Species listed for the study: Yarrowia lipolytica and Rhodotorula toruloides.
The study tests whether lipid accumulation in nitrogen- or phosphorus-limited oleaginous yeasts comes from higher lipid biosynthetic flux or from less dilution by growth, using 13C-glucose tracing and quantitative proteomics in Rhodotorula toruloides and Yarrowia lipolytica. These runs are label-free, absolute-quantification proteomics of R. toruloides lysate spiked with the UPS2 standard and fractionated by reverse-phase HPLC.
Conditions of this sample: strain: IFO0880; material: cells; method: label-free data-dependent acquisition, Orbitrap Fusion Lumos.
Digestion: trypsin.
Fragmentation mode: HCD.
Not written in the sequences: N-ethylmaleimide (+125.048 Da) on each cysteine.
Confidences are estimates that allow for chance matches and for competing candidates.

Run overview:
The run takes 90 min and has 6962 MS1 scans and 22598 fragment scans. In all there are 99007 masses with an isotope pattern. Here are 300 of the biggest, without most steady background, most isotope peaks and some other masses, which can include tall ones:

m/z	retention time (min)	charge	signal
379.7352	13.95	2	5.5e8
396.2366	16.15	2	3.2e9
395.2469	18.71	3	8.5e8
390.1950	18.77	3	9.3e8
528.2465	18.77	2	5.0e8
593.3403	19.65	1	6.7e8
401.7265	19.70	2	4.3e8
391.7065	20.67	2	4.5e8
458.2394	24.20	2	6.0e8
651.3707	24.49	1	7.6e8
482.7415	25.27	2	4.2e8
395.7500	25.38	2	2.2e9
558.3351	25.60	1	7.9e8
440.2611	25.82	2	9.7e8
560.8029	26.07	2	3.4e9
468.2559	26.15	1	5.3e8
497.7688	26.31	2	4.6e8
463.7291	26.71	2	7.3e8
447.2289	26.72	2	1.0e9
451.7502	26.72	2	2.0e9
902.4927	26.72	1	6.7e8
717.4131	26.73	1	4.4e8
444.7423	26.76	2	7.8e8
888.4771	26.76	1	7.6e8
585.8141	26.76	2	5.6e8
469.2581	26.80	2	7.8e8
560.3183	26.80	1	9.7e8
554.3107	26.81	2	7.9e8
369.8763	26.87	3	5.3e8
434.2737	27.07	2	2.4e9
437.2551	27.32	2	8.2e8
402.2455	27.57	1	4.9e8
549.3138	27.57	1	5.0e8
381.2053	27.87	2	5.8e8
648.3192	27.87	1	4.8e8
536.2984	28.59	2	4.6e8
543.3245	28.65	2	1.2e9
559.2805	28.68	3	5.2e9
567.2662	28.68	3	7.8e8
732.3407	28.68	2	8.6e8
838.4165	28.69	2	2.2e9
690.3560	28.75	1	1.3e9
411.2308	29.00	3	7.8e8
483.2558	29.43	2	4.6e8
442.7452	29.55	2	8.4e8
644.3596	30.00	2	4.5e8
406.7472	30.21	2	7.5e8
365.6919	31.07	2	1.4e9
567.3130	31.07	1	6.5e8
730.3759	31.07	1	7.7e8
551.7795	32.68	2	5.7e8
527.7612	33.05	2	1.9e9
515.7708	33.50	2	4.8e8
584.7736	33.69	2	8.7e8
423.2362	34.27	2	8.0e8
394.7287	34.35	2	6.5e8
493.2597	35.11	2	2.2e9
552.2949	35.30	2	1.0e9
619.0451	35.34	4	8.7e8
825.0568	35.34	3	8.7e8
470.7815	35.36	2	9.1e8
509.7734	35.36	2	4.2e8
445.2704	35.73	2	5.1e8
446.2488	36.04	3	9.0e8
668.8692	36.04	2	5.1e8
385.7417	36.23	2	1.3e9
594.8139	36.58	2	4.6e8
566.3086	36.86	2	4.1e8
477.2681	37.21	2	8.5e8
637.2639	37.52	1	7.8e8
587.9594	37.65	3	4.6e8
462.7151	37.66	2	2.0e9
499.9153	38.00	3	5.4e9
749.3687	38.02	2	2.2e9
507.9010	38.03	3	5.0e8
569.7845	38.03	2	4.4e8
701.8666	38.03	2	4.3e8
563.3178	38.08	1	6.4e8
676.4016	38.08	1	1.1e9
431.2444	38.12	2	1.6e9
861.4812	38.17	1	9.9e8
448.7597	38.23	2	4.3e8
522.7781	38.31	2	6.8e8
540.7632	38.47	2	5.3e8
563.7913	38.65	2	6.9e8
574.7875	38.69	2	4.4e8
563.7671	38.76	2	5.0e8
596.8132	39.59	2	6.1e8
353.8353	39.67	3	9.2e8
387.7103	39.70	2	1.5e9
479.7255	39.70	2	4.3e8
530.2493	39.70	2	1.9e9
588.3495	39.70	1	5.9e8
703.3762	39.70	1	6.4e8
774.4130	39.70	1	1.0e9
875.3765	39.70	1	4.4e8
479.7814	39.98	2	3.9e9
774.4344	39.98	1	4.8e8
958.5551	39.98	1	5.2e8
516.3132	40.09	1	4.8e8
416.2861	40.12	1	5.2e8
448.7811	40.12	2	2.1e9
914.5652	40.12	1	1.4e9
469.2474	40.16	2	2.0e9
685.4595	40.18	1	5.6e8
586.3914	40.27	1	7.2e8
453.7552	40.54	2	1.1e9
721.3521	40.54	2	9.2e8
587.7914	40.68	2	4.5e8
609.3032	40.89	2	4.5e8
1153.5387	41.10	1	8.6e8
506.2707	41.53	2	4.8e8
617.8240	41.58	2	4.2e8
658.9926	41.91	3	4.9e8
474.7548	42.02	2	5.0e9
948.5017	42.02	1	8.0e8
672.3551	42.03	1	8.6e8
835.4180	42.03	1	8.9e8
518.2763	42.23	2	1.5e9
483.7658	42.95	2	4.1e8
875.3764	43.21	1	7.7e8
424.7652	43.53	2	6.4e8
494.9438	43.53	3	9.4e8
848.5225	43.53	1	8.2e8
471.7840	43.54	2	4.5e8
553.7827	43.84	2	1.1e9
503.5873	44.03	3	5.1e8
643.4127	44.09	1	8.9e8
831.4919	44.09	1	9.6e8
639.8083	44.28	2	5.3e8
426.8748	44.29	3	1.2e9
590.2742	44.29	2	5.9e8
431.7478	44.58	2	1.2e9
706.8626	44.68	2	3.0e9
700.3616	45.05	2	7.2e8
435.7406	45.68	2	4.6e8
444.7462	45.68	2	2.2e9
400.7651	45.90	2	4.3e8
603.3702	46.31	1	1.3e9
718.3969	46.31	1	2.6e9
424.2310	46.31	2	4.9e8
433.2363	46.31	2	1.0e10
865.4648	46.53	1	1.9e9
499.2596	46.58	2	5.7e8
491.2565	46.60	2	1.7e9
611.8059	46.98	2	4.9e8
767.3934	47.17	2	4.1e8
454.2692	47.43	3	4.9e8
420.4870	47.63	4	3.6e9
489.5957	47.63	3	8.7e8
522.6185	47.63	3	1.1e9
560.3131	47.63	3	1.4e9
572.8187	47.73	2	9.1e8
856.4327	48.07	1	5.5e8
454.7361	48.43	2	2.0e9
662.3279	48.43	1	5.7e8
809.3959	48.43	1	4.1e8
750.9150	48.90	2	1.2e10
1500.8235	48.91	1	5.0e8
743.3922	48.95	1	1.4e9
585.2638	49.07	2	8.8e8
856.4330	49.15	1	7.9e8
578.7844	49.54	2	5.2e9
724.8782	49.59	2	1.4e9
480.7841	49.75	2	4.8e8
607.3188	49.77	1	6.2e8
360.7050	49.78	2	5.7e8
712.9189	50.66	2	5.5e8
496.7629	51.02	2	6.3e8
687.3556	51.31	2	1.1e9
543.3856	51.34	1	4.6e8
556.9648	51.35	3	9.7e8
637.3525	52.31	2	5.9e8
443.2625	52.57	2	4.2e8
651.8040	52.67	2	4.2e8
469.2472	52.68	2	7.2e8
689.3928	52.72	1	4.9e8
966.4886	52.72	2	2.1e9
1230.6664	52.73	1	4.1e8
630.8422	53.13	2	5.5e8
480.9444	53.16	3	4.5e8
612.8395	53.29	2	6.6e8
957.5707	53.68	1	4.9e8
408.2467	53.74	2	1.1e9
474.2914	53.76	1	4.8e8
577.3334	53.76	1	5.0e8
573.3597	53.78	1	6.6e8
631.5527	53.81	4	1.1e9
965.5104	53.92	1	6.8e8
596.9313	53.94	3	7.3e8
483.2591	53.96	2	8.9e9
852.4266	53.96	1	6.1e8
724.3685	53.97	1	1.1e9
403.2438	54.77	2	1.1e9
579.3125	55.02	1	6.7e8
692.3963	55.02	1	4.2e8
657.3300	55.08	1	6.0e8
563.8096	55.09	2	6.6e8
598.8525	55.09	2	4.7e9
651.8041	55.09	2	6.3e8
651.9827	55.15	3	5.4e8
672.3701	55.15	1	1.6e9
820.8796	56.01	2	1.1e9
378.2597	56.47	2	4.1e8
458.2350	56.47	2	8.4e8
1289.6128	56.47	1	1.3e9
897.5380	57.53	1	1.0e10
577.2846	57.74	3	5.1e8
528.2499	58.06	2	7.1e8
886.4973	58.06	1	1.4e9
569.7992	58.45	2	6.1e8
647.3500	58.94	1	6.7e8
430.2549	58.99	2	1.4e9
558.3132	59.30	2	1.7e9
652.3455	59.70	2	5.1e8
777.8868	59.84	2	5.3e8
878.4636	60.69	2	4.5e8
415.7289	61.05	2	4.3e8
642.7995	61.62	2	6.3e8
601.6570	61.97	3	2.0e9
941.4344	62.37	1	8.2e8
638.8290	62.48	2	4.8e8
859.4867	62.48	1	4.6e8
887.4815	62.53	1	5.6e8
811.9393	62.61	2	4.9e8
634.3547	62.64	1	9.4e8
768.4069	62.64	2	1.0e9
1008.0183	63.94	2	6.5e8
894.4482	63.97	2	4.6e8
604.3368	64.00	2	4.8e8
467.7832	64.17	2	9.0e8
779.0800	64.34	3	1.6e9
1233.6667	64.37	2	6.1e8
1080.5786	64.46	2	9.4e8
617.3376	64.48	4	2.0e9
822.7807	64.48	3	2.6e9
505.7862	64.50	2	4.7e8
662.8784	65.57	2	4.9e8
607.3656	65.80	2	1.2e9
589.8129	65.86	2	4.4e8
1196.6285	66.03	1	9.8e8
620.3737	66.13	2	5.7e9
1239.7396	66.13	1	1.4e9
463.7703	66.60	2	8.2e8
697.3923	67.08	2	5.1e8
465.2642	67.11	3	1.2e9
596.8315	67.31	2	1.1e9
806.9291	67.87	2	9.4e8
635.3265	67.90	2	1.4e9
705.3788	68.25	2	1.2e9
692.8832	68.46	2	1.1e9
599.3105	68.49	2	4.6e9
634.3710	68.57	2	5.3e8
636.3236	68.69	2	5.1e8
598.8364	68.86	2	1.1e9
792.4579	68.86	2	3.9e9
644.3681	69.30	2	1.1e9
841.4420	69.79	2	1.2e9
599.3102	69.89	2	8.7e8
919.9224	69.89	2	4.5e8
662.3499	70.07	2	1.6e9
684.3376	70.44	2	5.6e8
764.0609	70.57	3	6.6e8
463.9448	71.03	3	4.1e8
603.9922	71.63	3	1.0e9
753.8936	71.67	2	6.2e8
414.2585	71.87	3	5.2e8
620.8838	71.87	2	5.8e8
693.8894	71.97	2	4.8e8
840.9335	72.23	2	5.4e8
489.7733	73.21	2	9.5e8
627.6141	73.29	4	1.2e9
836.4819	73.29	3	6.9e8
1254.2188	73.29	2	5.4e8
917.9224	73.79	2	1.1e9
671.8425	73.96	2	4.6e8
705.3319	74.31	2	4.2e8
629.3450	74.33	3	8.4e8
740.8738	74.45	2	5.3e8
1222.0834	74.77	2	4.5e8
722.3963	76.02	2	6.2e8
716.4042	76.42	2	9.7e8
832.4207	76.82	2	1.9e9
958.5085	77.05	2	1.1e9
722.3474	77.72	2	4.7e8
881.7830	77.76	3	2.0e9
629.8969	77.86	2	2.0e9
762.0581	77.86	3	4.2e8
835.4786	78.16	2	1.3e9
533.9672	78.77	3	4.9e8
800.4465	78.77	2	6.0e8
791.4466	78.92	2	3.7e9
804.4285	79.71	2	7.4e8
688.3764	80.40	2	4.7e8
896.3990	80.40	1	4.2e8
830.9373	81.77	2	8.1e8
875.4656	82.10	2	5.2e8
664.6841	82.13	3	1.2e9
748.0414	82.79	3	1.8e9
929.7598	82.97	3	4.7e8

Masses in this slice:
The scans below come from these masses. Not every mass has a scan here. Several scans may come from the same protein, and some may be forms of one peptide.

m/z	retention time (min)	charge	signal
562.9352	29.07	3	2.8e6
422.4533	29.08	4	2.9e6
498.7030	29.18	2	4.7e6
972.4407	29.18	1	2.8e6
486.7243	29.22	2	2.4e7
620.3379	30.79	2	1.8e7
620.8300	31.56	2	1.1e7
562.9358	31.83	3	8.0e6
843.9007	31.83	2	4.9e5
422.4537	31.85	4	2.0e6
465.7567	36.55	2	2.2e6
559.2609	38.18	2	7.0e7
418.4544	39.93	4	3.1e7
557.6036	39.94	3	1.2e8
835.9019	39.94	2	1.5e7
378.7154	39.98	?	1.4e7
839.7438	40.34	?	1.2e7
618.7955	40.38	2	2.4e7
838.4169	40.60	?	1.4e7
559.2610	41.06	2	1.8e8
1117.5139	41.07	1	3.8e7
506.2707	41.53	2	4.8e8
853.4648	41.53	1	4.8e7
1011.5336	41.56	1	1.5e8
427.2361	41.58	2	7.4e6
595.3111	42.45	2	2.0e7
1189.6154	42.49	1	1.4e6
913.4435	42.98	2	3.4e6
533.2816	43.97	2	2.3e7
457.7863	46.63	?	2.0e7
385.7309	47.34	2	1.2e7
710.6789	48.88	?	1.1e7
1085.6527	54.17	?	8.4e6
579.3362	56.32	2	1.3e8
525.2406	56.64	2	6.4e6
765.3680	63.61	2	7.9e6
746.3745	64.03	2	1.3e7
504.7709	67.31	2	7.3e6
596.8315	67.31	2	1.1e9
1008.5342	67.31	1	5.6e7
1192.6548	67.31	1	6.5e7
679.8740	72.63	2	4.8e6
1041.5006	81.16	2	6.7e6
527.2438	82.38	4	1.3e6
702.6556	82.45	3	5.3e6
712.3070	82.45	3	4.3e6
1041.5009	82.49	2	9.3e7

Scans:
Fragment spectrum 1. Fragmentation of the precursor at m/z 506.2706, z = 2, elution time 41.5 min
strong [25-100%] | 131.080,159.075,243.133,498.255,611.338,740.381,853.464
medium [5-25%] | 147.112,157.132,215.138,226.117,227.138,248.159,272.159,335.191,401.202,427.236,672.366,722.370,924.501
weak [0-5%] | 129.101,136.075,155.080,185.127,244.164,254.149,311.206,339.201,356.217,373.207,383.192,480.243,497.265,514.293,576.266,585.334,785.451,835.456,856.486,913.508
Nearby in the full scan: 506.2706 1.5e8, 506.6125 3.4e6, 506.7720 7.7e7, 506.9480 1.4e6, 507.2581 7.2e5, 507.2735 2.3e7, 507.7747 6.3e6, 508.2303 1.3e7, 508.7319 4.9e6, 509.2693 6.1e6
Proposed sequence: SALEIYSTK [firm, 99%]
Identified fragments: 129.101 -> y1-H2O; 131.080 -> a2; 136.075 -> immonium Y; 147.112 -> y1; 157.132 -> int(AL-CO); 159.075 -> b2; 185.127 -> int(AL); 215.138 -> int(LE-CO); 243.133 -> int(LE); 244.164 -> a3; 248.159 -> y2; 254.149 -> b3-H2O; 272.159 -> b3; 335.191 -> y3; 356.217 -> int(LEI); 373.207 -> a4; 383.192 -> b4-H2O; 401.202 -> b4; 427.236 -> y7++; 480.243 -> y4-H2O; 497.265 -> p-H2O++; 498.255 -> y4; 611.338 -> y5; 722.370 -> y6-H2O; 740.381 -> y6; 835.456 -> y7-H2O; 853.464 -> y7; 924.501 -> y8

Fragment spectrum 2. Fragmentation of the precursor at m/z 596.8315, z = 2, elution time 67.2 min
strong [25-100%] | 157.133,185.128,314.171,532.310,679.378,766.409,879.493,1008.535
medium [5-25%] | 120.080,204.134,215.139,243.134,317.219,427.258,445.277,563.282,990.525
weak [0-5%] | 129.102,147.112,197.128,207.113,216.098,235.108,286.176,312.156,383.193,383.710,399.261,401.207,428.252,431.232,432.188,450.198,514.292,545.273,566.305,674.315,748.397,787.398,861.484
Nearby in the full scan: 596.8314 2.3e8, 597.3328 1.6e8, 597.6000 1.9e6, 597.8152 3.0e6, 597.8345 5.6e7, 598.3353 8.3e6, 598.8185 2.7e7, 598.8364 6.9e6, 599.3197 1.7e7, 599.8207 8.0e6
Proposed sequence: ALELSFSQIGK [firm, 99%]
Identified fragments: 120.080 -> immonium F; 129.102 -> y1-H2O; 147.112 -> y1; 157.133 -> a2; 185.128 -> b2; 204.134 -> y2; 207.113 -> int(SF-CO); 215.139 -> int(LE-CO); 216.098 -> int(SQ); 235.108 -> int(SF); 243.134 -> int(LE); 286.176 -> a3; 314.171 -> b3; 317.219 -> y3; 383.710 -> y7++; 399.261 -> a4; 427.258 -> b4; 428.252 -> y4-NH3; 445.277 -> y4; 450.198 -> int(SFSQ); 514.292 -> b5; 532.310 -> y5; 679.378 -> y6; 748.397 -> b7; 766.409 -> y7; 861.484 -> y8-H2O; 879.493 -> y8; 990.525 -> y9-H2O; 1008.535 -> y9

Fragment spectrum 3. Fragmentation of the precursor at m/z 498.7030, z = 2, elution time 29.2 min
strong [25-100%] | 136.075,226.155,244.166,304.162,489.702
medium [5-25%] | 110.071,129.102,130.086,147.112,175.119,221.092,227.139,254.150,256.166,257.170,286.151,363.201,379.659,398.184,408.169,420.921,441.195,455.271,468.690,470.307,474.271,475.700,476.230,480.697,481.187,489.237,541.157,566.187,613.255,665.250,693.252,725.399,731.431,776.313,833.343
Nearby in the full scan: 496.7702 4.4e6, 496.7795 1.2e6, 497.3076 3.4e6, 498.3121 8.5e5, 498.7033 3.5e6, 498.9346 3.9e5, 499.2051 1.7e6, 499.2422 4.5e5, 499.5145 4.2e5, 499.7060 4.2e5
Proposed sequence: YGYDAVER with an aluminium ion in place of three protons (+23.958 Da); the site is not settled [good, 90%]
Identified fragments: 136.075 -> immonium Y; 175.119 -> y1; 221.092 -> b2; 286.151 -> y2-H2O; 304.162 -> y2; 379.659 -> y6-H2O++; 408.169 -> y7-H2O++; 474.271 -> y4; 489.702 -> p-H2O++; 613.255 -> y5; 665.250 -> a6; 693.252 -> b6; 776.313 -> y6; 833.343 -> y7

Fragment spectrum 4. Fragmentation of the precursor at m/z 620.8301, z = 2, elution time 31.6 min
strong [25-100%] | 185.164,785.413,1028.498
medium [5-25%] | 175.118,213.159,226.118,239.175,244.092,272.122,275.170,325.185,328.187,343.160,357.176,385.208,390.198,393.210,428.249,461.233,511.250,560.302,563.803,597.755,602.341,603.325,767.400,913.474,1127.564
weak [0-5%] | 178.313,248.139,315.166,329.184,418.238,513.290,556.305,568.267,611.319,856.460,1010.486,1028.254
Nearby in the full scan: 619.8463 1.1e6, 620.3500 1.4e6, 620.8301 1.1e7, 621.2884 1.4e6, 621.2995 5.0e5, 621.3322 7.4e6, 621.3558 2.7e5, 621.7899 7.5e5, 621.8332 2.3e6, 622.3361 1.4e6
Proposed sequence: IVDGAPQVAN(deam)GAK [firm, 99%]
Identified fragments: 185.164 -> a2; 213.159 -> b2; 226.118 -> int(PQ); 244.092 -> int(DGA); 272.122 -> int(VDG); 275.170 -> y3; 325.185 -> int(PQV); 328.187 -> b3; 343.160 -> int(VDGA); 385.208 -> b4; 390.198 -> y4; 393.210 -> y8++; 461.233 -> y5; 511.250 -> int(PQVAN(deam)); 560.302 -> y6; 568.267 -> int(PQVAN(deam)G); 785.413 -> y8; 856.460 -> y9; 913.474 -> y10; 1010.486 -> y11-H2O; 1028.498 -> y11; 1127.564 -> y12

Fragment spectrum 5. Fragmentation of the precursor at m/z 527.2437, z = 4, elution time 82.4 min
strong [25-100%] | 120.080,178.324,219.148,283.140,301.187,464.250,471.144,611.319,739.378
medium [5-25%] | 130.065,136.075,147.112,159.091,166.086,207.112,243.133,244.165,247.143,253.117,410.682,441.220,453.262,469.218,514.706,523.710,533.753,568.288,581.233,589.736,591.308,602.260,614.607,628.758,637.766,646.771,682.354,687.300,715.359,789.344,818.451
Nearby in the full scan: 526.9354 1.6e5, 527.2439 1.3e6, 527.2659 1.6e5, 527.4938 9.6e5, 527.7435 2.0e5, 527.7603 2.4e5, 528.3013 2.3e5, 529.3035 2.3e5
Proposed sequence: FVPGQWVIDEGDGAFYGPK and an aluminium ion in place of three protons (+23.958 Da), position not fixed by the fragments [good, 90%]
Identified fragments: 120.080 -> immonium F; 136.075 -> immonium Y; 147.112 -> y1; 159.091 -> immonium W; 219.148 -> a2; 244.165 -> y2; 247.143 -> b2; 283.140 -> int(PGQ); 301.187 -> y3; 464.250 -> y4; 469.218 -> int(PGQW); 568.288 -> int(PGQWV); 611.319 -> y5; 637.766 -> y12-H2O++; 646.771 -> y12++; 682.354 -> y6; 687.300 -> y13-H2O++; 715.359 -> b6; 739.378 -> y7; 789.344 -> y14++

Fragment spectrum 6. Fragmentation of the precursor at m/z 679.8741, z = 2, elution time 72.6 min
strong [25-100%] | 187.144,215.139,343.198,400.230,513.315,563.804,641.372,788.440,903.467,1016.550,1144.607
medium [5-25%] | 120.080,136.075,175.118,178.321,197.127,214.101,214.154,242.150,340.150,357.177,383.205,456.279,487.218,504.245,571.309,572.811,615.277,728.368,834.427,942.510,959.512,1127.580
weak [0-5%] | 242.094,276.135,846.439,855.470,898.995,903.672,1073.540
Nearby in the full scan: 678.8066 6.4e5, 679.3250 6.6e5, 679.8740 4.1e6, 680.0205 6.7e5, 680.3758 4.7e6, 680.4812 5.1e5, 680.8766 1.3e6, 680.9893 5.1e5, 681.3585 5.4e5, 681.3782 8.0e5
Proposed sequence: TIQLDFQLPQR [firm, 99%]
Identified fragments: 120.080 -> immonium F; 175.118 -> y1; 187.144 -> a2; 197.127 -> b2-H2O; 214.154 -> int(IQ-CO); 215.139 -> b2; 242.150 -> int(IQ); 276.135 -> int(FQ); 343.198 -> b3; 357.177 -> int(QLD); 383.205 -> y3-NH3; 400.230 -> y3; 456.279 -> b4; 504.245 -> int(QLDF); 513.315 -> y4; 563.804 -> y9-H2O++; 571.309 -> b5; 572.811 -> y9++; 641.372 -> y5; 788.440 -> y6; 846.439 -> b7; 903.467 -> y7; 959.512 -> b8; 1016.550 -> y8; 1127.580 -> y9-NH3; 1144.607 -> y9

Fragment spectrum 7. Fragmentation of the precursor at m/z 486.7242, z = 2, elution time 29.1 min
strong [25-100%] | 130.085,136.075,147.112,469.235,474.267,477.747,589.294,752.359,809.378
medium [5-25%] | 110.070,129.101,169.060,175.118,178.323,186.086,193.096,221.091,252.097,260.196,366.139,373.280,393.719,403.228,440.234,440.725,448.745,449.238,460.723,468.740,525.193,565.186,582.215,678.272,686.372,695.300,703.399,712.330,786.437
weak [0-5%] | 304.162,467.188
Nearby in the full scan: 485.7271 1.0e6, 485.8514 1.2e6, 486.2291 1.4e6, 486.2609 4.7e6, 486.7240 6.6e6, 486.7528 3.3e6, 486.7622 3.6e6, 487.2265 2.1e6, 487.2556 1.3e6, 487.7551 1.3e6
Compared with scan 3, this peptide measures about 23.96 Da lighter. Recurring here: scan 3's b2, y1, y2 and y4. Moved by the same mass: scan 3's y5 to 589.294, y6 to 752.359, y7 to 809.378.
Proposed sequence: YGYDAVER [firm, 99%]
Identified fragments: 136.075 -> immonium Y; 175.118 -> y1; 193.096 -> a2; 221.091 -> b2; 304.162 -> y2; 366.139 -> b3-H2O; 403.228 -> y3; 474.267 -> y4; 589.294 -> y5; 752.359 -> y6; 809.378 -> y7

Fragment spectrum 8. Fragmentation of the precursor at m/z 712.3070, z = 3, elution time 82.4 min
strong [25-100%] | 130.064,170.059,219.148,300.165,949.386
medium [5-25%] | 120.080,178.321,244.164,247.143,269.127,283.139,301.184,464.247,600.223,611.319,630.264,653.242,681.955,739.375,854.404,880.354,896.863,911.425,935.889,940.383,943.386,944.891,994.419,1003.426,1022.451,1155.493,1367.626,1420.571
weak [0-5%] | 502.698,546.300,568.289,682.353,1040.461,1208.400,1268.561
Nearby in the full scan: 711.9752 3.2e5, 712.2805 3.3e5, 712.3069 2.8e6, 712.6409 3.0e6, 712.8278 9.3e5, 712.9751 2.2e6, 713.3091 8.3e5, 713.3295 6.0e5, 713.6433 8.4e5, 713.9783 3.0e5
Compared with scan 5, the neutral mass is about 28.95 Da heavier. The peaks in common include scan 5's b2, y2, y3, y4, y5, y6 and y7.
Proposed sequence: FVPGQWVIDEGDGAFYGPK and an iron(III) ion in place of three protons (+52.911 Da), position not fixed by the fragments [good, 90%]
Identified fragments: 120.080 -> immonium F; 219.148 -> a2; 244.164 -> y2; 247.143 -> b2; 283.139 -> int(PGQ); 301.184 -> y3; 464.247 -> y4; 568.289 -> int(PGQWV); 611.319 -> y5; 682.353 -> y6; 739.375 -> y7; 854.404 -> y8; 911.425 -> y9; 935.889 -> y17-H2O++; 944.891 -> y17++; 994.419 -> y18++; 1022.451 -> y10-H2O; 1040.461 -> y10; 1208.400 -> y11; 1420.571 -> y13

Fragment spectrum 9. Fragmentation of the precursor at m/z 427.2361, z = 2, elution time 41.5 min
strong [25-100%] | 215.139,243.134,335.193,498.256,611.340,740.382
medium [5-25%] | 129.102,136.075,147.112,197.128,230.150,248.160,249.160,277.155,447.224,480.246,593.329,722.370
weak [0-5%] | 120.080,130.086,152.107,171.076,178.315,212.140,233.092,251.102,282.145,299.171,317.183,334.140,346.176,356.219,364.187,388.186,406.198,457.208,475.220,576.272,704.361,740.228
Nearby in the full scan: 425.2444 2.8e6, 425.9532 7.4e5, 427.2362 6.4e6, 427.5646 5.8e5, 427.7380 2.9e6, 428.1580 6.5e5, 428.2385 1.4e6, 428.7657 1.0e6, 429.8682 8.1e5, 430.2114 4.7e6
Against scan 1, this peptide measures about 158.07 Da lighter. Shared peaks include that scan's y1, y2, y3, y4, y5 and y6. Shifted by that mass: scan 1's b4 to 243.134 (b2 here).
Proposed sequence: LEIYSTK [firm, 98%]
Identified fragments: 129.102 -> y1-H2O; 130.086 -> y1-NH3; 136.075 -> immonium Y; 147.112 -> y1; 215.139 -> a2; 230.150 -> y2-H2O; 233.092 -> int(YS-H2O); 243.134 -> b2; 248.160 -> y2; 249.160 -> int(IY-CO); 251.102 -> int(YS); 277.155 -> int(IY); 317.183 -> y3-H2O; 335.193 -> y3; 346.176 -> int(IYS-H2O); 356.219 -> b3; 364.187 -> int(IYS); 388.186 -> int(EIY-H2O); 406.198 -> int(EIY); 480.246 -> y4-H2O; 498.256 -> y4; 593.329 -> y5-H2O; 611.340 -> y5; 722.370 -> y6-H2O; 740.382 -> y6

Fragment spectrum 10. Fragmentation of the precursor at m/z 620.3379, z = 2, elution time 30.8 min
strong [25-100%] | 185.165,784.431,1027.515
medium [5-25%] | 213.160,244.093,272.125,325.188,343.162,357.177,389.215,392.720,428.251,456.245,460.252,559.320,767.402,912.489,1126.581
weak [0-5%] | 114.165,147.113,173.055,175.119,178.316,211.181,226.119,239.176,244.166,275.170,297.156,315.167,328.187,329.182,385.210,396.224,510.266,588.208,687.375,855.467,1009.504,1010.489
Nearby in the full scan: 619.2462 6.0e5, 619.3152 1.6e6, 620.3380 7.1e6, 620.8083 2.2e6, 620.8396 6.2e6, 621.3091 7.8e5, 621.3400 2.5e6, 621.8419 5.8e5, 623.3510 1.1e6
Against scan 4, the neutral mass is about 0.98 Da lighter. Recurring here: scan 4's b2, b3, b4 and y3. Shifted by that mass, divided by the ion's charge: scan 4's y4 to 389.215, y5 to 460.252, y6 to 559.320, y8 to 784.431, y8++ to 392.720.
Proposed sequence: IVDGAPQVANGAK [firm, 99%]
Identified fragments: 147.113 -> y1; 173.055 -> int(DG); 185.165 -> a2; 213.160 -> b2; 226.119 -> int(PQ); 244.093 -> int(DGA); 272.125 -> int(VDG); 275.170 -> y3; 297.156 -> int(APQ); 325.188 -> int(PQV); 328.187 -> b3; 343.162 -> int(VDGA); 385.210 -> b4; 389.215 -> y4; 392.720 -> y8++; 396.224 -> int(APQV); 428.251 -> a5; 456.245 -> b5; 460.252 -> y5; 510.266 -> int(PQVAN); 559.320 -> y6; 687.375 -> y7; 767.402 -> y8-NH3; 784.431 -> y8; 855.467 -> y9; 912.489 -> y10; 1009.504 -> y11-H2O; 1010.489 -> y11-NH3; 1027.515 -> y11; 1126.581 -> y12

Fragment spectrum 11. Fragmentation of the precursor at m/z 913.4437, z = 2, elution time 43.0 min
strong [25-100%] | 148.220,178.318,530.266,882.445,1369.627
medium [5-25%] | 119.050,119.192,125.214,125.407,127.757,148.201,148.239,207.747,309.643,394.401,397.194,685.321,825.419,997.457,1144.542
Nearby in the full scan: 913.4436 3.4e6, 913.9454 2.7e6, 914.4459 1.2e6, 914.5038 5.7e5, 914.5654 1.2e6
Proposed sequence: LQSQPQFDGPPTPGSGGR [good, 90%]
Identified fragments: 530.266 -> y6; 685.321 -> y14++; 825.419 -> y9; 882.445 -> y10; 997.457 -> y11; 1144.542 -> y12; 1369.627 -> y14

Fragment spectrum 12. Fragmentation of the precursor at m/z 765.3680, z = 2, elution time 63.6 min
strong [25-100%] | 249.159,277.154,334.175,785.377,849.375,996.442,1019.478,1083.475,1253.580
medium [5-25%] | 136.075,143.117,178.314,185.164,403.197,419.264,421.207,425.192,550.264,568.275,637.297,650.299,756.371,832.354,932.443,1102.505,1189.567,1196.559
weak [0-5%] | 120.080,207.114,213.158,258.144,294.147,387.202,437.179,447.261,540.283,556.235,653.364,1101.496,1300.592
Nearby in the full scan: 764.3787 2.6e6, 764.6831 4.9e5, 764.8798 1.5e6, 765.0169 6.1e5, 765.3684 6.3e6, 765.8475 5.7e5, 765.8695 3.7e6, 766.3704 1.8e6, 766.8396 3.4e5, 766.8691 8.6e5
Proposed sequence: IYGISFPDTNQM(ox)K [firm, 99%]
Identified fragments: 120.080 -> immonium F; 136.075 -> immonium Y; 249.159 -> a2; 258.144 -> int(GIS); 277.154 -> b2; 294.147 -> y2; 334.175 -> b3; 419.264 -> a4; 421.207 -> int(YGIS); 425.192 -> y7++; 447.261 -> b4; 556.235 -> int(PDTNQ); 637.297 -> y5; 785.377 -> y7-CH4SO; 832.354 -> y7-NH3; 849.375 -> y7; 932.443 -> y8-CH4SO; 996.442 -> y8; 1019.478 -> y9-CH4SO; 1083.475 -> y9; 1196.559 -> y10; 1253.580 -> y11

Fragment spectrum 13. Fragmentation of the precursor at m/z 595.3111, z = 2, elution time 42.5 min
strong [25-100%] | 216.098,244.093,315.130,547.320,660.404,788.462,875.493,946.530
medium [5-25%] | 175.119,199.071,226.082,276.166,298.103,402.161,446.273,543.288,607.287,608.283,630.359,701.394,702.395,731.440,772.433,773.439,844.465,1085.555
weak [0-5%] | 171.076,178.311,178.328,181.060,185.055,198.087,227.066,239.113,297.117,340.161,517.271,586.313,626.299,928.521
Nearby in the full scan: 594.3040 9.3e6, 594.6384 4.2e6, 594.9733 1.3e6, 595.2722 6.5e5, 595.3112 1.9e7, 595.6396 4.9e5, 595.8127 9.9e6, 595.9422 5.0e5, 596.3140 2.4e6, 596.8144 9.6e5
Proposed sequence: NEASGALTGLTR [firm, 99%]
Identified fragments: 175.119 -> y1; 216.098 -> a2; 226.082 -> b2-H2O; 227.066 -> b2-NH3; 244.093 -> b2; 276.166 -> y2; 297.117 -> b3-H2O; 298.103 -> b3-NH3; 315.130 -> b3; 402.161 -> b4; 446.273 -> y4; 547.320 -> y5; 586.313 -> p-H2O++; 660.404 -> y6; 731.440 -> y7; 788.462 -> y8; 875.493 -> y9; 928.521 -> y10-H2O; 946.530 -> y10
Apparently also in the isolation window: THTPSTPSQAAALDNLR (3+, m/z 593.97): 239.113 -> b2; 340.161 -> b3; 517.271 -> y4; 630.359 -> y5; 701.394 -> y6; 772.433 -> y7

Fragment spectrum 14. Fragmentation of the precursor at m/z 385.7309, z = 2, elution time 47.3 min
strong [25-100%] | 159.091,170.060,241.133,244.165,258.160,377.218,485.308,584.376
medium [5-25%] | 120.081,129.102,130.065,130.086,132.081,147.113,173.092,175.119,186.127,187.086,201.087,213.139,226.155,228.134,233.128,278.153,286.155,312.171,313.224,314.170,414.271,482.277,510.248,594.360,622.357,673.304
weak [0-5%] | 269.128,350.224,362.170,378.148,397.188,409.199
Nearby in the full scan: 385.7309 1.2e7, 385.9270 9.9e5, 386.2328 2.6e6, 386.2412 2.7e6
Proposed sequence: WVAGLPK [firm, 99%]
Identified fragments: 129.102 -> y1-H2O; 130.086 -> y1-NH3; 147.113 -> y1; 159.091 -> immonium W; 226.155 -> y2-H2O; 228.134 -> int(VAG); 244.165 -> y2; 258.160 -> a2; 286.155 -> b2; 377.218 -> p-NH3++; 414.271 -> y4; 485.308 -> y5; 584.376 -> y6

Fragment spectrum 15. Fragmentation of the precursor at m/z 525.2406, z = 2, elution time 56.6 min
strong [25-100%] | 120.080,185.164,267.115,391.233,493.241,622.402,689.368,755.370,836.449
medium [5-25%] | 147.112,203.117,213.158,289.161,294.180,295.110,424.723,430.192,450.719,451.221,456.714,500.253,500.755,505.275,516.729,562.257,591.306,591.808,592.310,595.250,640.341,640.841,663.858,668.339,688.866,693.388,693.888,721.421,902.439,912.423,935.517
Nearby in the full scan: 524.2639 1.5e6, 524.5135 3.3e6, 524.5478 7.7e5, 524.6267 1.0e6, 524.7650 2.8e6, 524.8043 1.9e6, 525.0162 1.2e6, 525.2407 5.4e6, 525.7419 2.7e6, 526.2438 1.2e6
Proposed sequence: M(ox)FSYNPFK [firm, 99%]
Identified fragments: 120.080 -> immonium F; 147.112 -> y1; 267.115 -> a2; 294.180 -> y2; 295.110 -> b2; 391.233 -> y3; 493.241 -> p-CH4SO++; 505.275 -> y4; 516.729 -> p-NH3++; 595.250 -> b5-CH4SO; 668.339 -> y5; 755.370 -> y6; 902.439 -> y7

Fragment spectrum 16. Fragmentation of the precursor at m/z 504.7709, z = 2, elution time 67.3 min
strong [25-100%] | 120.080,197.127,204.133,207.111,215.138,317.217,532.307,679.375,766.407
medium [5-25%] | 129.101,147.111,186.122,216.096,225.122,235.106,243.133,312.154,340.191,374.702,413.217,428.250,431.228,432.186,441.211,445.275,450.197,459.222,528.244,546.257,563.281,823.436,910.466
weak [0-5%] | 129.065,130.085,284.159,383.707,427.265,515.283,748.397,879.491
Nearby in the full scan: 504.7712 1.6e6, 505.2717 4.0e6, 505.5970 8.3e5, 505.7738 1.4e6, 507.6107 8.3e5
Against scan 2, the neutral mass is about 184.12 Da lighter. The two peak together, so the shorter may have broken off the longer in the ion source. The peaks in common include that scan's y2, y3, y4, y5, y6, y7, y7++ and y8. Shifted by that mass: scan 2's b4 to 243.133 (b2 here).
Proposed sequence: ELSFSQIGK [firm, 99%]
Identified fragments: 120.080 -> immonium F; 129.101 -> y1-H2O; 130.085 -> y1-NH3; 147.111 -> y1; 186.122 -> y2-H2O; 204.133 -> y2; 207.111 -> int(SF-CO); 215.138 -> a2; 216.096 -> int(SQ); 225.122 -> b2-H2O; 235.106 -> int(SF); 243.133 -> b2; 312.154 -> b3-H2O; 317.217 -> y3; 340.191 -> y6++; 374.702 -> y7-H2O++; 383.707 -> y7++; 427.265 -> y4-H2O; 428.250 -> y4-NH3; 445.275 -> y4; 450.197 -> int(SFSQ); 459.222 -> b4-H2O; 515.283 -> y5-NH3; 532.307 -> y5; 546.257 -> b5-H2O; 679.375 -> y6; 748.397 -> y7-H2O; 766.407 -> y7; 879.491 -> y8

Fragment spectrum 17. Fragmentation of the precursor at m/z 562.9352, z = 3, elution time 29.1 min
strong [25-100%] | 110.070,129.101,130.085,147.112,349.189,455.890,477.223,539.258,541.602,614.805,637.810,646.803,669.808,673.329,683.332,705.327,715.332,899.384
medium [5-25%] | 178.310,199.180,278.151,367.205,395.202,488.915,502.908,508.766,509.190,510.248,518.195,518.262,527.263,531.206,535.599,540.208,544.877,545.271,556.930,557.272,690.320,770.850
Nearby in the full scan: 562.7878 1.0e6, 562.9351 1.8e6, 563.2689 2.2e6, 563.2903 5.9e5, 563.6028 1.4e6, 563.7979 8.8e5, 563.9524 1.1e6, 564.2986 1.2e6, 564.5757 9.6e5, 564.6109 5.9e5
Proposed sequence: ASVHM(ox)ELGRPEDAMK [firm, 99%]
Identified fragments: 110.070 -> immonium H; 129.101 -> y1-H2O; 130.085 -> y1-NH3; 147.112 -> y1; 278.151 -> y2; 349.189 -> y3; 395.202 -> b4; 477.223 -> y12+++; 508.766 -> y9++; 510.248 -> y13+++; 539.258 -> b10-NH3++; 541.602 -> p-CH4SO+++; 556.930 -> p-H2O+++; 557.272 -> p-NH3+++; 614.805 -> y11-CH4SO++; 646.803 -> y11++; 669.808 -> b12++; 683.332 -> y12-CH4SO++; 690.320 -> y6; 705.327 -> b13++; 715.332 -> y12++; 770.850 -> b14++

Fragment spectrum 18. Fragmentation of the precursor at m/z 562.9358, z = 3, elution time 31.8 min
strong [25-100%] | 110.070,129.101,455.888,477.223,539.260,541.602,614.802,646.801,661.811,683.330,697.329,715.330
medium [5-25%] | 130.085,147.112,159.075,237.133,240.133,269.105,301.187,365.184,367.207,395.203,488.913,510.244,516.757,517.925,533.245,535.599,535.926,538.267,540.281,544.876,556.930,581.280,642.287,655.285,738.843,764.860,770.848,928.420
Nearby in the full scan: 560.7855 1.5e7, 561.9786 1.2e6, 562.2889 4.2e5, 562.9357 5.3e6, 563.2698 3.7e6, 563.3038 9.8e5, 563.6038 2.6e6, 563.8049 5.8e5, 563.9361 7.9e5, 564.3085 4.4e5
The same precursor as scan 17, but 3 min later. A modification may sit on another residue here, which would move the fragments between the two sites. Recurring here: scan 17's b4, b14++, y1, y11++, y12++, y12+++ and y13+++.
Proposed sequence: ASVHMELGRPEDAM(ox)K [firm, 99%]
Identified fragments: 110.070 -> immonium H; 129.101 -> y1-H2O; 130.085 -> y1-NH3; 147.112 -> y1; 159.075 -> b2; 237.133 -> int(VH); 240.133 -> b3-H2O; 269.105 -> int(HM); 301.187 -> y3-CH4SO; 365.184 -> y3; 367.207 -> a4; 395.203 -> b4; 477.223 -> y12+++; 510.244 -> y13+++; 516.757 -> y9++; 541.602 -> p-CH4SO+++; 556.930 -> p-H2O+++; 581.280 -> y10++; 614.802 -> y11-CH4SO++; 646.801 -> y11++; 655.285 -> b6; 661.811 -> b12++; 683.330 -> y12-CH4SO++; 697.329 -> b13++; 715.330 -> y12++; 764.860 -> y13++; 770.848 -> b14++

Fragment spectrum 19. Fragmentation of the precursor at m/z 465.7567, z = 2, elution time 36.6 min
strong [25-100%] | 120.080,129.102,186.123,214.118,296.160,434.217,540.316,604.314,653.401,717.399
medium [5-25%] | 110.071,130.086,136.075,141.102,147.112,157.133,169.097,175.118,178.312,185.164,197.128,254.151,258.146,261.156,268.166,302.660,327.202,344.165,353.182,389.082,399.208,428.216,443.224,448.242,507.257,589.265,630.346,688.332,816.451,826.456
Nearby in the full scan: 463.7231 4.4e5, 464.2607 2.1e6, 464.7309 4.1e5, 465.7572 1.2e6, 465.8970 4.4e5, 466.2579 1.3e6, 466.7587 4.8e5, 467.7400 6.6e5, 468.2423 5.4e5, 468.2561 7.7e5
Proposed sequence: NVLPM(ox)VNK [firm, 99%]
Identified fragments: 129.102 -> y1-H2O; 130.086 -> y1-NH3; 147.112 -> y1; 186.123 -> a2; 214.118 -> b2; 261.156 -> y2; 302.660 -> y5++; 327.202 -> b3; 344.165 -> int(PM(ox)V); 507.257 -> y4; 540.316 -> y5-CH4SO; 604.314 -> y5; 653.401 -> y6-CH4SO; 717.399 -> y6; 816.451 -> y7

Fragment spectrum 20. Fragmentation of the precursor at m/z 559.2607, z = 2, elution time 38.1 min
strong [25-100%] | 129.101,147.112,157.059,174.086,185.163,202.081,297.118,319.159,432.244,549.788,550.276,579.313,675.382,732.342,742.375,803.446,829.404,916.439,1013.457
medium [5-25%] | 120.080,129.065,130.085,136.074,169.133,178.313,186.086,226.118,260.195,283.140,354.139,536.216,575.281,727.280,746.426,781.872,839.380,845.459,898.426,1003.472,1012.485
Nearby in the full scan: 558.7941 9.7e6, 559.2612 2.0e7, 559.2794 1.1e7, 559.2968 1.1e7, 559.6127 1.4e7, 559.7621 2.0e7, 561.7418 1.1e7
Proposed sequence: NSSSYFLGDK [firm, 99%]
Identified fragments: 120.080 -> immonium F; 129.101 -> y1-H2O; 130.085 -> y1-NH3; 136.074 -> immonium Y; 147.112 -> y1; 174.086 -> a2; 202.081 -> b2; 319.159 -> y3; 432.244 -> y4; 579.313 -> y5; 742.375 -> y6; 829.404 -> y7; 898.426 -> y8-H2O; 916.439 -> y8; 1003.472 -> y9

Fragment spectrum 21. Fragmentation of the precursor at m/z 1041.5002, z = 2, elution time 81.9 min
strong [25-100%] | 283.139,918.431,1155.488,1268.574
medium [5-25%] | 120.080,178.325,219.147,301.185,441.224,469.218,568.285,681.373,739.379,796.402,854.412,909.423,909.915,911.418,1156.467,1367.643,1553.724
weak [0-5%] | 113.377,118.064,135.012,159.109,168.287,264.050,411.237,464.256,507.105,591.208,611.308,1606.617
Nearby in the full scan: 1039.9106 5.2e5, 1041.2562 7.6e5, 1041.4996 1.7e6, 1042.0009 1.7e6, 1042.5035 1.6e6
Relative to scan 5, the neutral mass is about 23.96 Da lighter. Recurring here: scan 5's y3, y4, y5 and y7.
Proposed sequence: FVPGQWVIDEGDGAFYGPK [firm, 99%]
Identified fragments: 120.080 -> immonium F; 219.147 -> a2; 283.139 -> int(PGQ); 301.185 -> y3; 464.256 -> y4; 469.218 -> int(PGQW); 568.285 -> int(PGQWV); 611.308 -> y5; 681.373 -> int(PGQWVI); 739.379 -> y7; 796.402 -> b7-H2O; 854.412 -> y8; 909.423 -> y17-H2O++; 909.915 -> y17-NH3++; 911.418 -> y9; 918.431 -> y17++; 1155.488 -> y11; 1268.574 -> y12; 1367.643 -> y13; 1553.724 -> y14

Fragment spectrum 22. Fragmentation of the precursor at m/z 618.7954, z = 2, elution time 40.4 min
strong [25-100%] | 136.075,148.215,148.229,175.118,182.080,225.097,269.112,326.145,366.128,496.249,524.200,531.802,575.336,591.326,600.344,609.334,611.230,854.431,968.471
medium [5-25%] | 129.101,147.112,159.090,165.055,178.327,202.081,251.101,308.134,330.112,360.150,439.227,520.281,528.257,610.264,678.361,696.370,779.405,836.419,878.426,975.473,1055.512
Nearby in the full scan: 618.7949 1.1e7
Proposed sequence: SHTLGISTGNSY [firm, 99%]
Identified fragments: 136.075 -> immonium Y; 182.080 -> y1; 202.081 -> int(NS); 225.097 -> b2; 251.101 -> y2-H2O; 269.112 -> y2; 308.134 -> b3-H2O; 326.145 -> b3; 360.150 -> int(STGN); 366.128 -> y3-NH3; 439.227 -> b4; 496.249 -> b5; 524.200 -> y5-NH3; 528.257 -> b11++; 591.326 -> b6-H2O; 609.334 -> b6; 611.230 -> y6-NH3; 678.361 -> b7-H2O; 696.370 -> b7; 779.405 -> b8-H2O; 836.419 -> b9-H2O; 854.431 -> b9; 968.471 -> b10; 1055.512 -> b11

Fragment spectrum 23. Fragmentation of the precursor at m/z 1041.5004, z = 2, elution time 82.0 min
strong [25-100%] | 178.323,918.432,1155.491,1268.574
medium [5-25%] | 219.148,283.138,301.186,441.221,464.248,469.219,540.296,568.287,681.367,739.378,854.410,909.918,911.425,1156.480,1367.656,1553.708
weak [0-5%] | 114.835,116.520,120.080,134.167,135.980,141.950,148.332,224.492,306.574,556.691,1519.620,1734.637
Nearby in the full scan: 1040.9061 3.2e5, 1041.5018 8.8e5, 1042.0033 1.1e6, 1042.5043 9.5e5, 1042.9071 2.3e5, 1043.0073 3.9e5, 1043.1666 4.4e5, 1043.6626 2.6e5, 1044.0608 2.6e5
The same precursor as scan 21 and at about the same time. Recurring here: scan 21's y7, y8, y9, y11, y12, y13, y14 and y17++.
Proposed sequence: FVPGQWVIDEGDGAFYGPK [firm, 99%]
Identified fragments: 120.080 -> immonium F; 219.148 -> a2; 283.138 -> int(PGQ); 301.186 -> y3; 464.248 -> y4; 469.219 -> int(PGQW); 568.287 -> int(PGQWV); 681.367 -> int(PGQWVI); 739.378 -> y7; 854.410 -> y8; 909.918 -> y17-NH3++; 911.425 -> y9; 918.432 -> y17++; 1155.491 -> y11; 1268.574 -> y12; 1367.656 -> y13; 1553.708 -> y14

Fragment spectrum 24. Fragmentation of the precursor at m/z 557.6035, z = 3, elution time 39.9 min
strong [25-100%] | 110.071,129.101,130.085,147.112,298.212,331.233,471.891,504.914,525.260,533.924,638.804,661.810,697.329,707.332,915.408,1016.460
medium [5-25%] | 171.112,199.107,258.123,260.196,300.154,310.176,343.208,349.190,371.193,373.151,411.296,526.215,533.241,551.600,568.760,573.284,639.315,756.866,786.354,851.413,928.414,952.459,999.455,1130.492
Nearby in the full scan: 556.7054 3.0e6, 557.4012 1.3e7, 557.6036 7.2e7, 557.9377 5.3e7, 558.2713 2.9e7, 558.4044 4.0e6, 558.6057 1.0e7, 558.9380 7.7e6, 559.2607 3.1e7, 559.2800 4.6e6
Compared with scan 17, the neutral mass is about 16.00 Da lighter. Recurring here: scan 17's y1 and y3. Shifted by that mass, divided by the ion's charge: scan 17's b12++ to 661.810, b13++ to 697.329, y11++ to 638.804, y12++ to 707.332, y12+++ to 471.891.
Proposed sequence: ASVHMELGRPEDAMK [firm, 99%]
Identified fragments: 110.071 -> immonium H; 129.101 -> y1-H2O; 130.085 -> y1-NH3; 147.112 -> y1; 300.154 -> int(ELG); 349.190 -> y3; 471.891 -> y12+++; 504.914 -> y13+++; 533.924 -> y14+++; 551.600 -> p-H2O+++; 573.284 -> y10++; 638.804 -> y11++; 661.810 -> b12++; 697.329 -> b13++; 707.332 -> y12++; 756.866 -> y13++

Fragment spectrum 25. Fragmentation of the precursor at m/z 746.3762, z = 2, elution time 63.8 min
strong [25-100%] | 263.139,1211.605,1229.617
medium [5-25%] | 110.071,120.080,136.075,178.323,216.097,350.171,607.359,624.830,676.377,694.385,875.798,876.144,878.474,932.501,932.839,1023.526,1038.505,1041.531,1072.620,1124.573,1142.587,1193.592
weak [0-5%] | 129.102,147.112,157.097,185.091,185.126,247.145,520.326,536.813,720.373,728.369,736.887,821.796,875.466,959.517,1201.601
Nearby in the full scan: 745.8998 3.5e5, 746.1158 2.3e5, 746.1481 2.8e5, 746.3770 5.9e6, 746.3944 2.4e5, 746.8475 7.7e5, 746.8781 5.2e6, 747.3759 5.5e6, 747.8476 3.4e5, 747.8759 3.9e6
Proposed sequence: GVLIHSSPSYTSPF [firm, 99%]
Identified fragments: 110.071 -> immonium H; 120.080 -> immonium F; 129.102 -> a2; 136.075 -> immonium Y; 157.097 -> b2; 185.091 -> int(SP); 263.139 -> y2; 350.171 -> y3; 520.326 -> b5; 607.359 -> b6; 676.377 -> b7-H2O; 694.385 -> b7; 878.474 -> b9; 1023.526 -> b10-H2O; 1041.531 -> b10; 1124.573 -> b11-H2O; 1142.587 -> b11; 1211.605 -> b12-H2O; 1229.617 -> b12

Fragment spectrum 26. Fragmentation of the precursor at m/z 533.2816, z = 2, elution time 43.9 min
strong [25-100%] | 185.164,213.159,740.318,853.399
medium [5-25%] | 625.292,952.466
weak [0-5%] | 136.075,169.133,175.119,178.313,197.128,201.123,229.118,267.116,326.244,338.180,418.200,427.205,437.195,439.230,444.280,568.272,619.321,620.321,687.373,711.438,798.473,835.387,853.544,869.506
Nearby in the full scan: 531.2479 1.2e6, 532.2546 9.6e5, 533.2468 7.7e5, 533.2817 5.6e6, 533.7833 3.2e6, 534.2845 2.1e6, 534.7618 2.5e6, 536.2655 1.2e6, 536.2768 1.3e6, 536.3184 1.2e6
Proposed sequence: LVLDGETYR [firm, 99%]
Identified fragments: 136.075 -> immonium Y; 175.119 -> y1; 185.164 -> a2; 201.123 -> int(LD-CO); 213.159 -> b2; 229.118 -> int(LD); 326.244 -> b3; 338.180 -> y2; 418.200 -> y7-H2O++; 427.205 -> y7++; 439.230 -> y3; 568.272 -> y4; 625.292 -> y5; 740.318 -> y6; 835.387 -> y7-H2O; 853.399 -> y7; 952.466 -> y8

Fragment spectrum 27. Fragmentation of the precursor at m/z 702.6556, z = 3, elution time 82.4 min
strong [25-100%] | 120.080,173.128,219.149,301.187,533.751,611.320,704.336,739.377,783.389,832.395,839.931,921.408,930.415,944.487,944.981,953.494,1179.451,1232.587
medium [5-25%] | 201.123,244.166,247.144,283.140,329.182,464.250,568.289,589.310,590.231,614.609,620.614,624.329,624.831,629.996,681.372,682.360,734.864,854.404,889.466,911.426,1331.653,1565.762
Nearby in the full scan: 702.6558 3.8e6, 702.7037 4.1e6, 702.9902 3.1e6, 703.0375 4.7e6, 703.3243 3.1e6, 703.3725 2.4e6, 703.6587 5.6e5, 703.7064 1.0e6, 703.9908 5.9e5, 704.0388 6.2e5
Same neutral mass as scan 5, at another charge and at about the same time. The peaks in common include scan 5's b2, y2, y3, y4, y5, y6 and y7.
Proposed sequence: FVPGQWVIDEGDGAFYGPK and an aluminium ion in place of three protons (+23.958 Da), position not fixed by the fragments [good, 90%]
Identified fragments: 120.080 -> immonium F; 219.149 -> a2; 244.166 -> y2; 247.144 -> b2; 283.140 -> int(PGQ); 301.187 -> y3; 464.250 -> y4; 568.289 -> int(PGQWV); 590.231 -> y11++; 611.320 -> y5; 620.614 -> y17+++; 681.372 -> int(PGQWVI); 682.360 -> y6; 739.377 -> y7; 854.404 -> y8; 911.426 -> y9; 921.408 -> y17-H2O++; 930.415 -> y17++; 1179.451 -> y11

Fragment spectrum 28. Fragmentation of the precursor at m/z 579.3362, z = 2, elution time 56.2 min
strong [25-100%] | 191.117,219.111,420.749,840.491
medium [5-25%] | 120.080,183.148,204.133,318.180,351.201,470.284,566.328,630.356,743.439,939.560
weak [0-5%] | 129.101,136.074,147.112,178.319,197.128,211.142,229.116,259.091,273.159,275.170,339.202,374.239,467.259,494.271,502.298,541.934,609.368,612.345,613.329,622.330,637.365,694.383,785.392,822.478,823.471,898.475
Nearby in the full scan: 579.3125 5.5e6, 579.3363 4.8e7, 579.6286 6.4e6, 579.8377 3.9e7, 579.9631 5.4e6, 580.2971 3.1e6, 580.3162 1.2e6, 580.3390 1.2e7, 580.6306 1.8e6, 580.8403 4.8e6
Proposed sequence: AFVPLQQVAGK [firm, 99%]
Identified fragments: 120.080 -> immonium F; 129.101 -> y1-H2O; 147.112 -> y1; 183.148 -> int(PL-CO); 191.117 -> a2; 197.128 -> int(VP); 204.133 -> y2; 211.142 -> int(PL); 219.111 -> b2; 275.170 -> y3; 318.180 -> b3; 339.202 -> int(PLQ); 374.239 -> y4; 420.749 -> y8++; 467.259 -> int(PLQQ); 470.284 -> y9++; 502.298 -> y5; 566.328 -> int(PLQQV); 613.329 -> y6-NH3; 630.356 -> y6; 637.365 -> int(PLQQVA); 743.439 -> y7; 823.471 -> y8-NH3; 840.491 -> y8; 939.560 -> y9

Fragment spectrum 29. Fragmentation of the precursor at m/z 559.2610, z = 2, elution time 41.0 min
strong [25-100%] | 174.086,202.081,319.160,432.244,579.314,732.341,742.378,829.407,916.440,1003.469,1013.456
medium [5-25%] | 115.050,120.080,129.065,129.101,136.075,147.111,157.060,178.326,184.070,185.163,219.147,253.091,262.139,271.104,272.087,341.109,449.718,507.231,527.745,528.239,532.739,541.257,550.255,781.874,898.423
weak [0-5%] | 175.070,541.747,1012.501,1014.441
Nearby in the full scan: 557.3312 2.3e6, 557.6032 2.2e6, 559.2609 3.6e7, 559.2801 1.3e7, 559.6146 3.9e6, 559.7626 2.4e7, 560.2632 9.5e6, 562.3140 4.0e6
Same precursor as scan 20, but 3 min later. Shared peaks include that scan's y1, y3, y4, y5, y6, y7, y8 and y9.
Proposed sequence: NSSSYFLGDK [firm, 99%]
Identified fragments: 120.080 -> immonium F; 129.101 -> y1-H2O; 136.075 -> immonium Y; 147.111 -> y1; 157.060 -> int(SS-H2O); 174.086 -> a2; 175.070 -> int(SS); 184.070 -> b2-H2O; 202.081 -> b2; 262.139 -> y2; 271.104 -> b3-H2O; 272.087 -> b3-NH3; 319.160 -> y3; 432.244 -> y4; 449.718 -> y8-H2O++; 550.255 -> p-H2O++; 579.314 -> y5; 742.378 -> y6; 829.407 -> y7; 898.423 -> y8-H2O; 916.440 -> y8; 1003.469 -> y9

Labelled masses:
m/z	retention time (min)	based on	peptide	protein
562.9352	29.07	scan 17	ASVHM(ox)ELGRPEDAMK	BY PROTMAP: gi|342321232|gb|EGU13166.1| ADP/ATP carrier receptor [Rhodotorula glutinis ATCC 204091] (A0A0K3CQ54)
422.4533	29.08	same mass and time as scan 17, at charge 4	ASVHM(ox)ELGRPEDAMK	BY PROTMAP: gi|342321232|gb|EGU13166.1| ADP/ATP carrier receptor [Rhodotorula glutinis ATCC 204091] (A0A0K3CQ54)
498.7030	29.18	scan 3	YGYDAVER with an aluminium ion in place of three protons (+23.958 Da); the site is not settled	Putative ribosomal protein (A0A0K3CI39)
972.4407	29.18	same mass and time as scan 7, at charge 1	YGYDAVER	Putative ribosomal protein (A0A0K3CI39)
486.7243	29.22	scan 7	YGYDAVER	Putative ribosomal protein (A0A0K3CI39)
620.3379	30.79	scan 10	IVDGAPQVANGAK	Putative ribosomal protein (A0A0K3CI39)
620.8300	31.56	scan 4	IVDGAPQVAN(deam)GAK	Putative ribosomal protein (A0A0K3CI39)
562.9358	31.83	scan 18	ASVHMELGRPEDAM(ox)K	BY PROTMAP: gi|342321232|gb|EGU13166.1| ADP/ATP carrier receptor [Rhodotorula glutinis ATCC 204091] (A0A0K3CQ54)
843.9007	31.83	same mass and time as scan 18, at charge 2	ASVHMELGRPEDAM(ox)K	BY PROTMAP: gi|342321232|gb|EGU13166.1| ADP/ATP carrier receptor [Rhodotorula glutinis ATCC 204091] (A0A0K3CQ54)
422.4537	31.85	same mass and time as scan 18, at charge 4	ASVHMELGRPEDAM(ox)K	BY PROTMAP: gi|342321232|gb|EGU13166.1| ADP/ATP carrier receptor [Rhodotorula glutinis ATCC 204091] (A0A0K3CQ54)
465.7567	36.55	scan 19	NVLPM(ox)VNK	BY PROTMAP: gi|342321232|gb|EGU13166.1| ADP/ATP carrier receptor [Rhodotorula glutinis ATCC 204091] (A0A0K3CQ54)
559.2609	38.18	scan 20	NSSSYFLGDK	Threonine--tRNA ligase, cytoplasmic (A0A2T0A512)
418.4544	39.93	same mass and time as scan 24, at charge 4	ASVHMELGRPEDAMK	BY PROTMAP: gi|342321232|gb|EGU13166.1| ADP/ATP carrier receptor [Rhodotorula glutinis ATCC 204091] (A0A0K3CQ54)
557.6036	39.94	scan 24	ASVHMELGRPEDAMK	BY PROTMAP: gi|342321232|gb|EGU13166.1| ADP/ATP carrier receptor [Rhodotorula glutinis ATCC 204091] (A0A0K3CQ54)
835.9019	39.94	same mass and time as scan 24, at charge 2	ASVHMELGRPEDAMK	BY PROTMAP: gi|342321232|gb|EGU13166.1| ADP/ATP carrier receptor [Rhodotorula glutinis ATCC 204091] (A0A0K3CQ54)
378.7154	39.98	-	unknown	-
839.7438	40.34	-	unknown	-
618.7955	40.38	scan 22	SHTLGISTGNSY	H/ACA ribonucleoprotein complex subunit GAR1 (A0A511K9L0)
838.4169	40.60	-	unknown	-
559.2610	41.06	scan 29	NSSSYFLGDK	Threonine--tRNA ligase, cytoplasmic (A0A2T0A512)
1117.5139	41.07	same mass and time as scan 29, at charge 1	NSSSYFLGDK	Threonine--tRNA ligase, cytoplasmic (A0A2T0A512)
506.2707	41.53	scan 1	SALEIYSTK	ATP synthase subunit gamma (A0A061B2X6)
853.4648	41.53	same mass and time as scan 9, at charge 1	LEIYSTK	ATP synthase subunit gamma (A0A061B2X6)
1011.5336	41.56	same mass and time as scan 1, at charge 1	SALEIYSTK	ATP synthase subunit gamma (A0A061B2X6)
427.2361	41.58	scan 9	LEIYSTK	ATP synthase subunit gamma (A0A061B2X6)
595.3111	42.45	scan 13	NEASGALTGLTR	Threonine--tRNA ligase, cytoplasmic (A0A2T0A512)
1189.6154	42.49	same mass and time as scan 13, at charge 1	NEASGALTGLTR	Threonine--tRNA ligase, cytoplasmic (A0A2T0A512)
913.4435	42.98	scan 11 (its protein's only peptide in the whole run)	LQSQPQFDGPPTPGSGGR	Uncharacterized protein (A0A2T0A9Z7) (rests on one peptide)
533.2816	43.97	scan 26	LVLDGETYR	H/ACA ribonucleoprotein complex subunit GAR1 (A0A511K9L0)
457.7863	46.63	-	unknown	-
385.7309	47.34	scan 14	WVAGLPK	FGENESH: predicted gene_5.623 protein (A0A0K3CF63)
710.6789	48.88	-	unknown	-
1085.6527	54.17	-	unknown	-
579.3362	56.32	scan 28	AFVPLQQVAGK	Putative ribosomal protein (A0A0K3CI39)
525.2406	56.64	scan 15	M(ox)FSYNPFK	Threonine--tRNA ligase, cytoplasmic (A0A2T0A512)
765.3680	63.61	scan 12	IYGISFPDTNQM(ox)K	Threonine--tRNA ligase, cytoplasmic (A0A2T0A512)
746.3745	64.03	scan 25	GVLIHSSPSYTSPF	FGENESH: predicted gene_5.623 protein (A0A0K3CF63)
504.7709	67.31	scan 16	ELSFSQIGK	ATP synthase subunit gamma (A0A061B2X6)
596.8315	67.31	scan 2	ALELSFSQIGK	ATP synthase subunit gamma (A0A061B2X6)
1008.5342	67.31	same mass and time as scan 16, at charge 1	ELSFSQIGK	ATP synthase subunit gamma (A0A061B2X6)
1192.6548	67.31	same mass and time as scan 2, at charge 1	ALELSFSQIGK	ATP synthase subunit gamma (A0A061B2X6)
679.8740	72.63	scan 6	TIQLDFQLPQR	Threonine--tRNA ligase, cytoplasmic (A0A2T0A512)
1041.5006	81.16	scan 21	FVPGQWVIDEGDGAFYGPK	Threonine--tRNA ligase, cytoplasmic (A0A2T0A512)
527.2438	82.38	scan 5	FVPGQWVIDEGDGAFYGPK with an aluminium ion in place of three protons (+23.958 Da) (unlocalised)	Threonine--tRNA ligase, cytoplasmic (A0A2T0A512)
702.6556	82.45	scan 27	FVPGQWVIDEGDGAFYGPK and an aluminium ion in place of three protons (+23.958 Da), position not fixed by the fragments	Threonine--tRNA ligase, cytoplasmic (A0A2T0A512)
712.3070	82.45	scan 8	FVPGQWVIDEGDGAFYGPK with an iron(III) ion in place of three protons (+52.911 Da); the site is not settled	Threonine--tRNA ligase, cytoplasmic (A0A2T0A512)
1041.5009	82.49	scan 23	FVPGQWVIDEGDGAFYGPK	Threonine--tRNA ligase, cytoplasmic (A0A2T0A512)

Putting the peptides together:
- Scans 1, 2, 9 and 16: 4 peptides of ATP synthase subunit gamma (AAT19DRAFT_11958, A0A061B2X6). These scans cover residues 155-165 and 206-214 of its 304 residues.
- Scans 3, 4, 7, 10 and 28: 3 peptides of Putative ribosomal protein (FGENESH: predicted gene_10.2, A0A0K3CI39). These scans cover residues 776-788, 986-993 and 1266-1276 of its 1298 residues.
- Scans 5, 6, 8, 12, 13, 15, 20, 21, 23, 27 and 29: 6 peptides of Threonine--tRNA ligase, cytoplasmic (AAT19DRAFT_15848, A0A2T0A512). These scans cover residues 276-283, 328-337, 345-357, 491-502, 574-592 and 609-619 of its 781 residues.
- Scans 14 and 25: 2 peptides of FGENESH: predicted gene_5.623 protein (FGENESH: predicted gene_5.623, A0A0K3CF63). These scans cover residues 1063-1076 and 1104-1110 of its 1682 residues.
- Scans 17, 18, 19 and 24: 2 peptides of BY PROTMAP: gi|342321232|gb|EGU13166.1| ADP/ATP carrier receptor [Rhodotorula glutinis ATCC 204091] (FGENESH: predicted gene_9.508, A0A0K3CQ54). These scans cover residues 358-372 and 490-497 of its 837 residues.
- Scans 22 and 26: 2 peptides of H/ACA ribonucleoprotein complex subunit GAR1 (Rt10032_c02g0663, A0A511K9L0). These scans cover residues 344-352 and 396-407 of its 698 residues.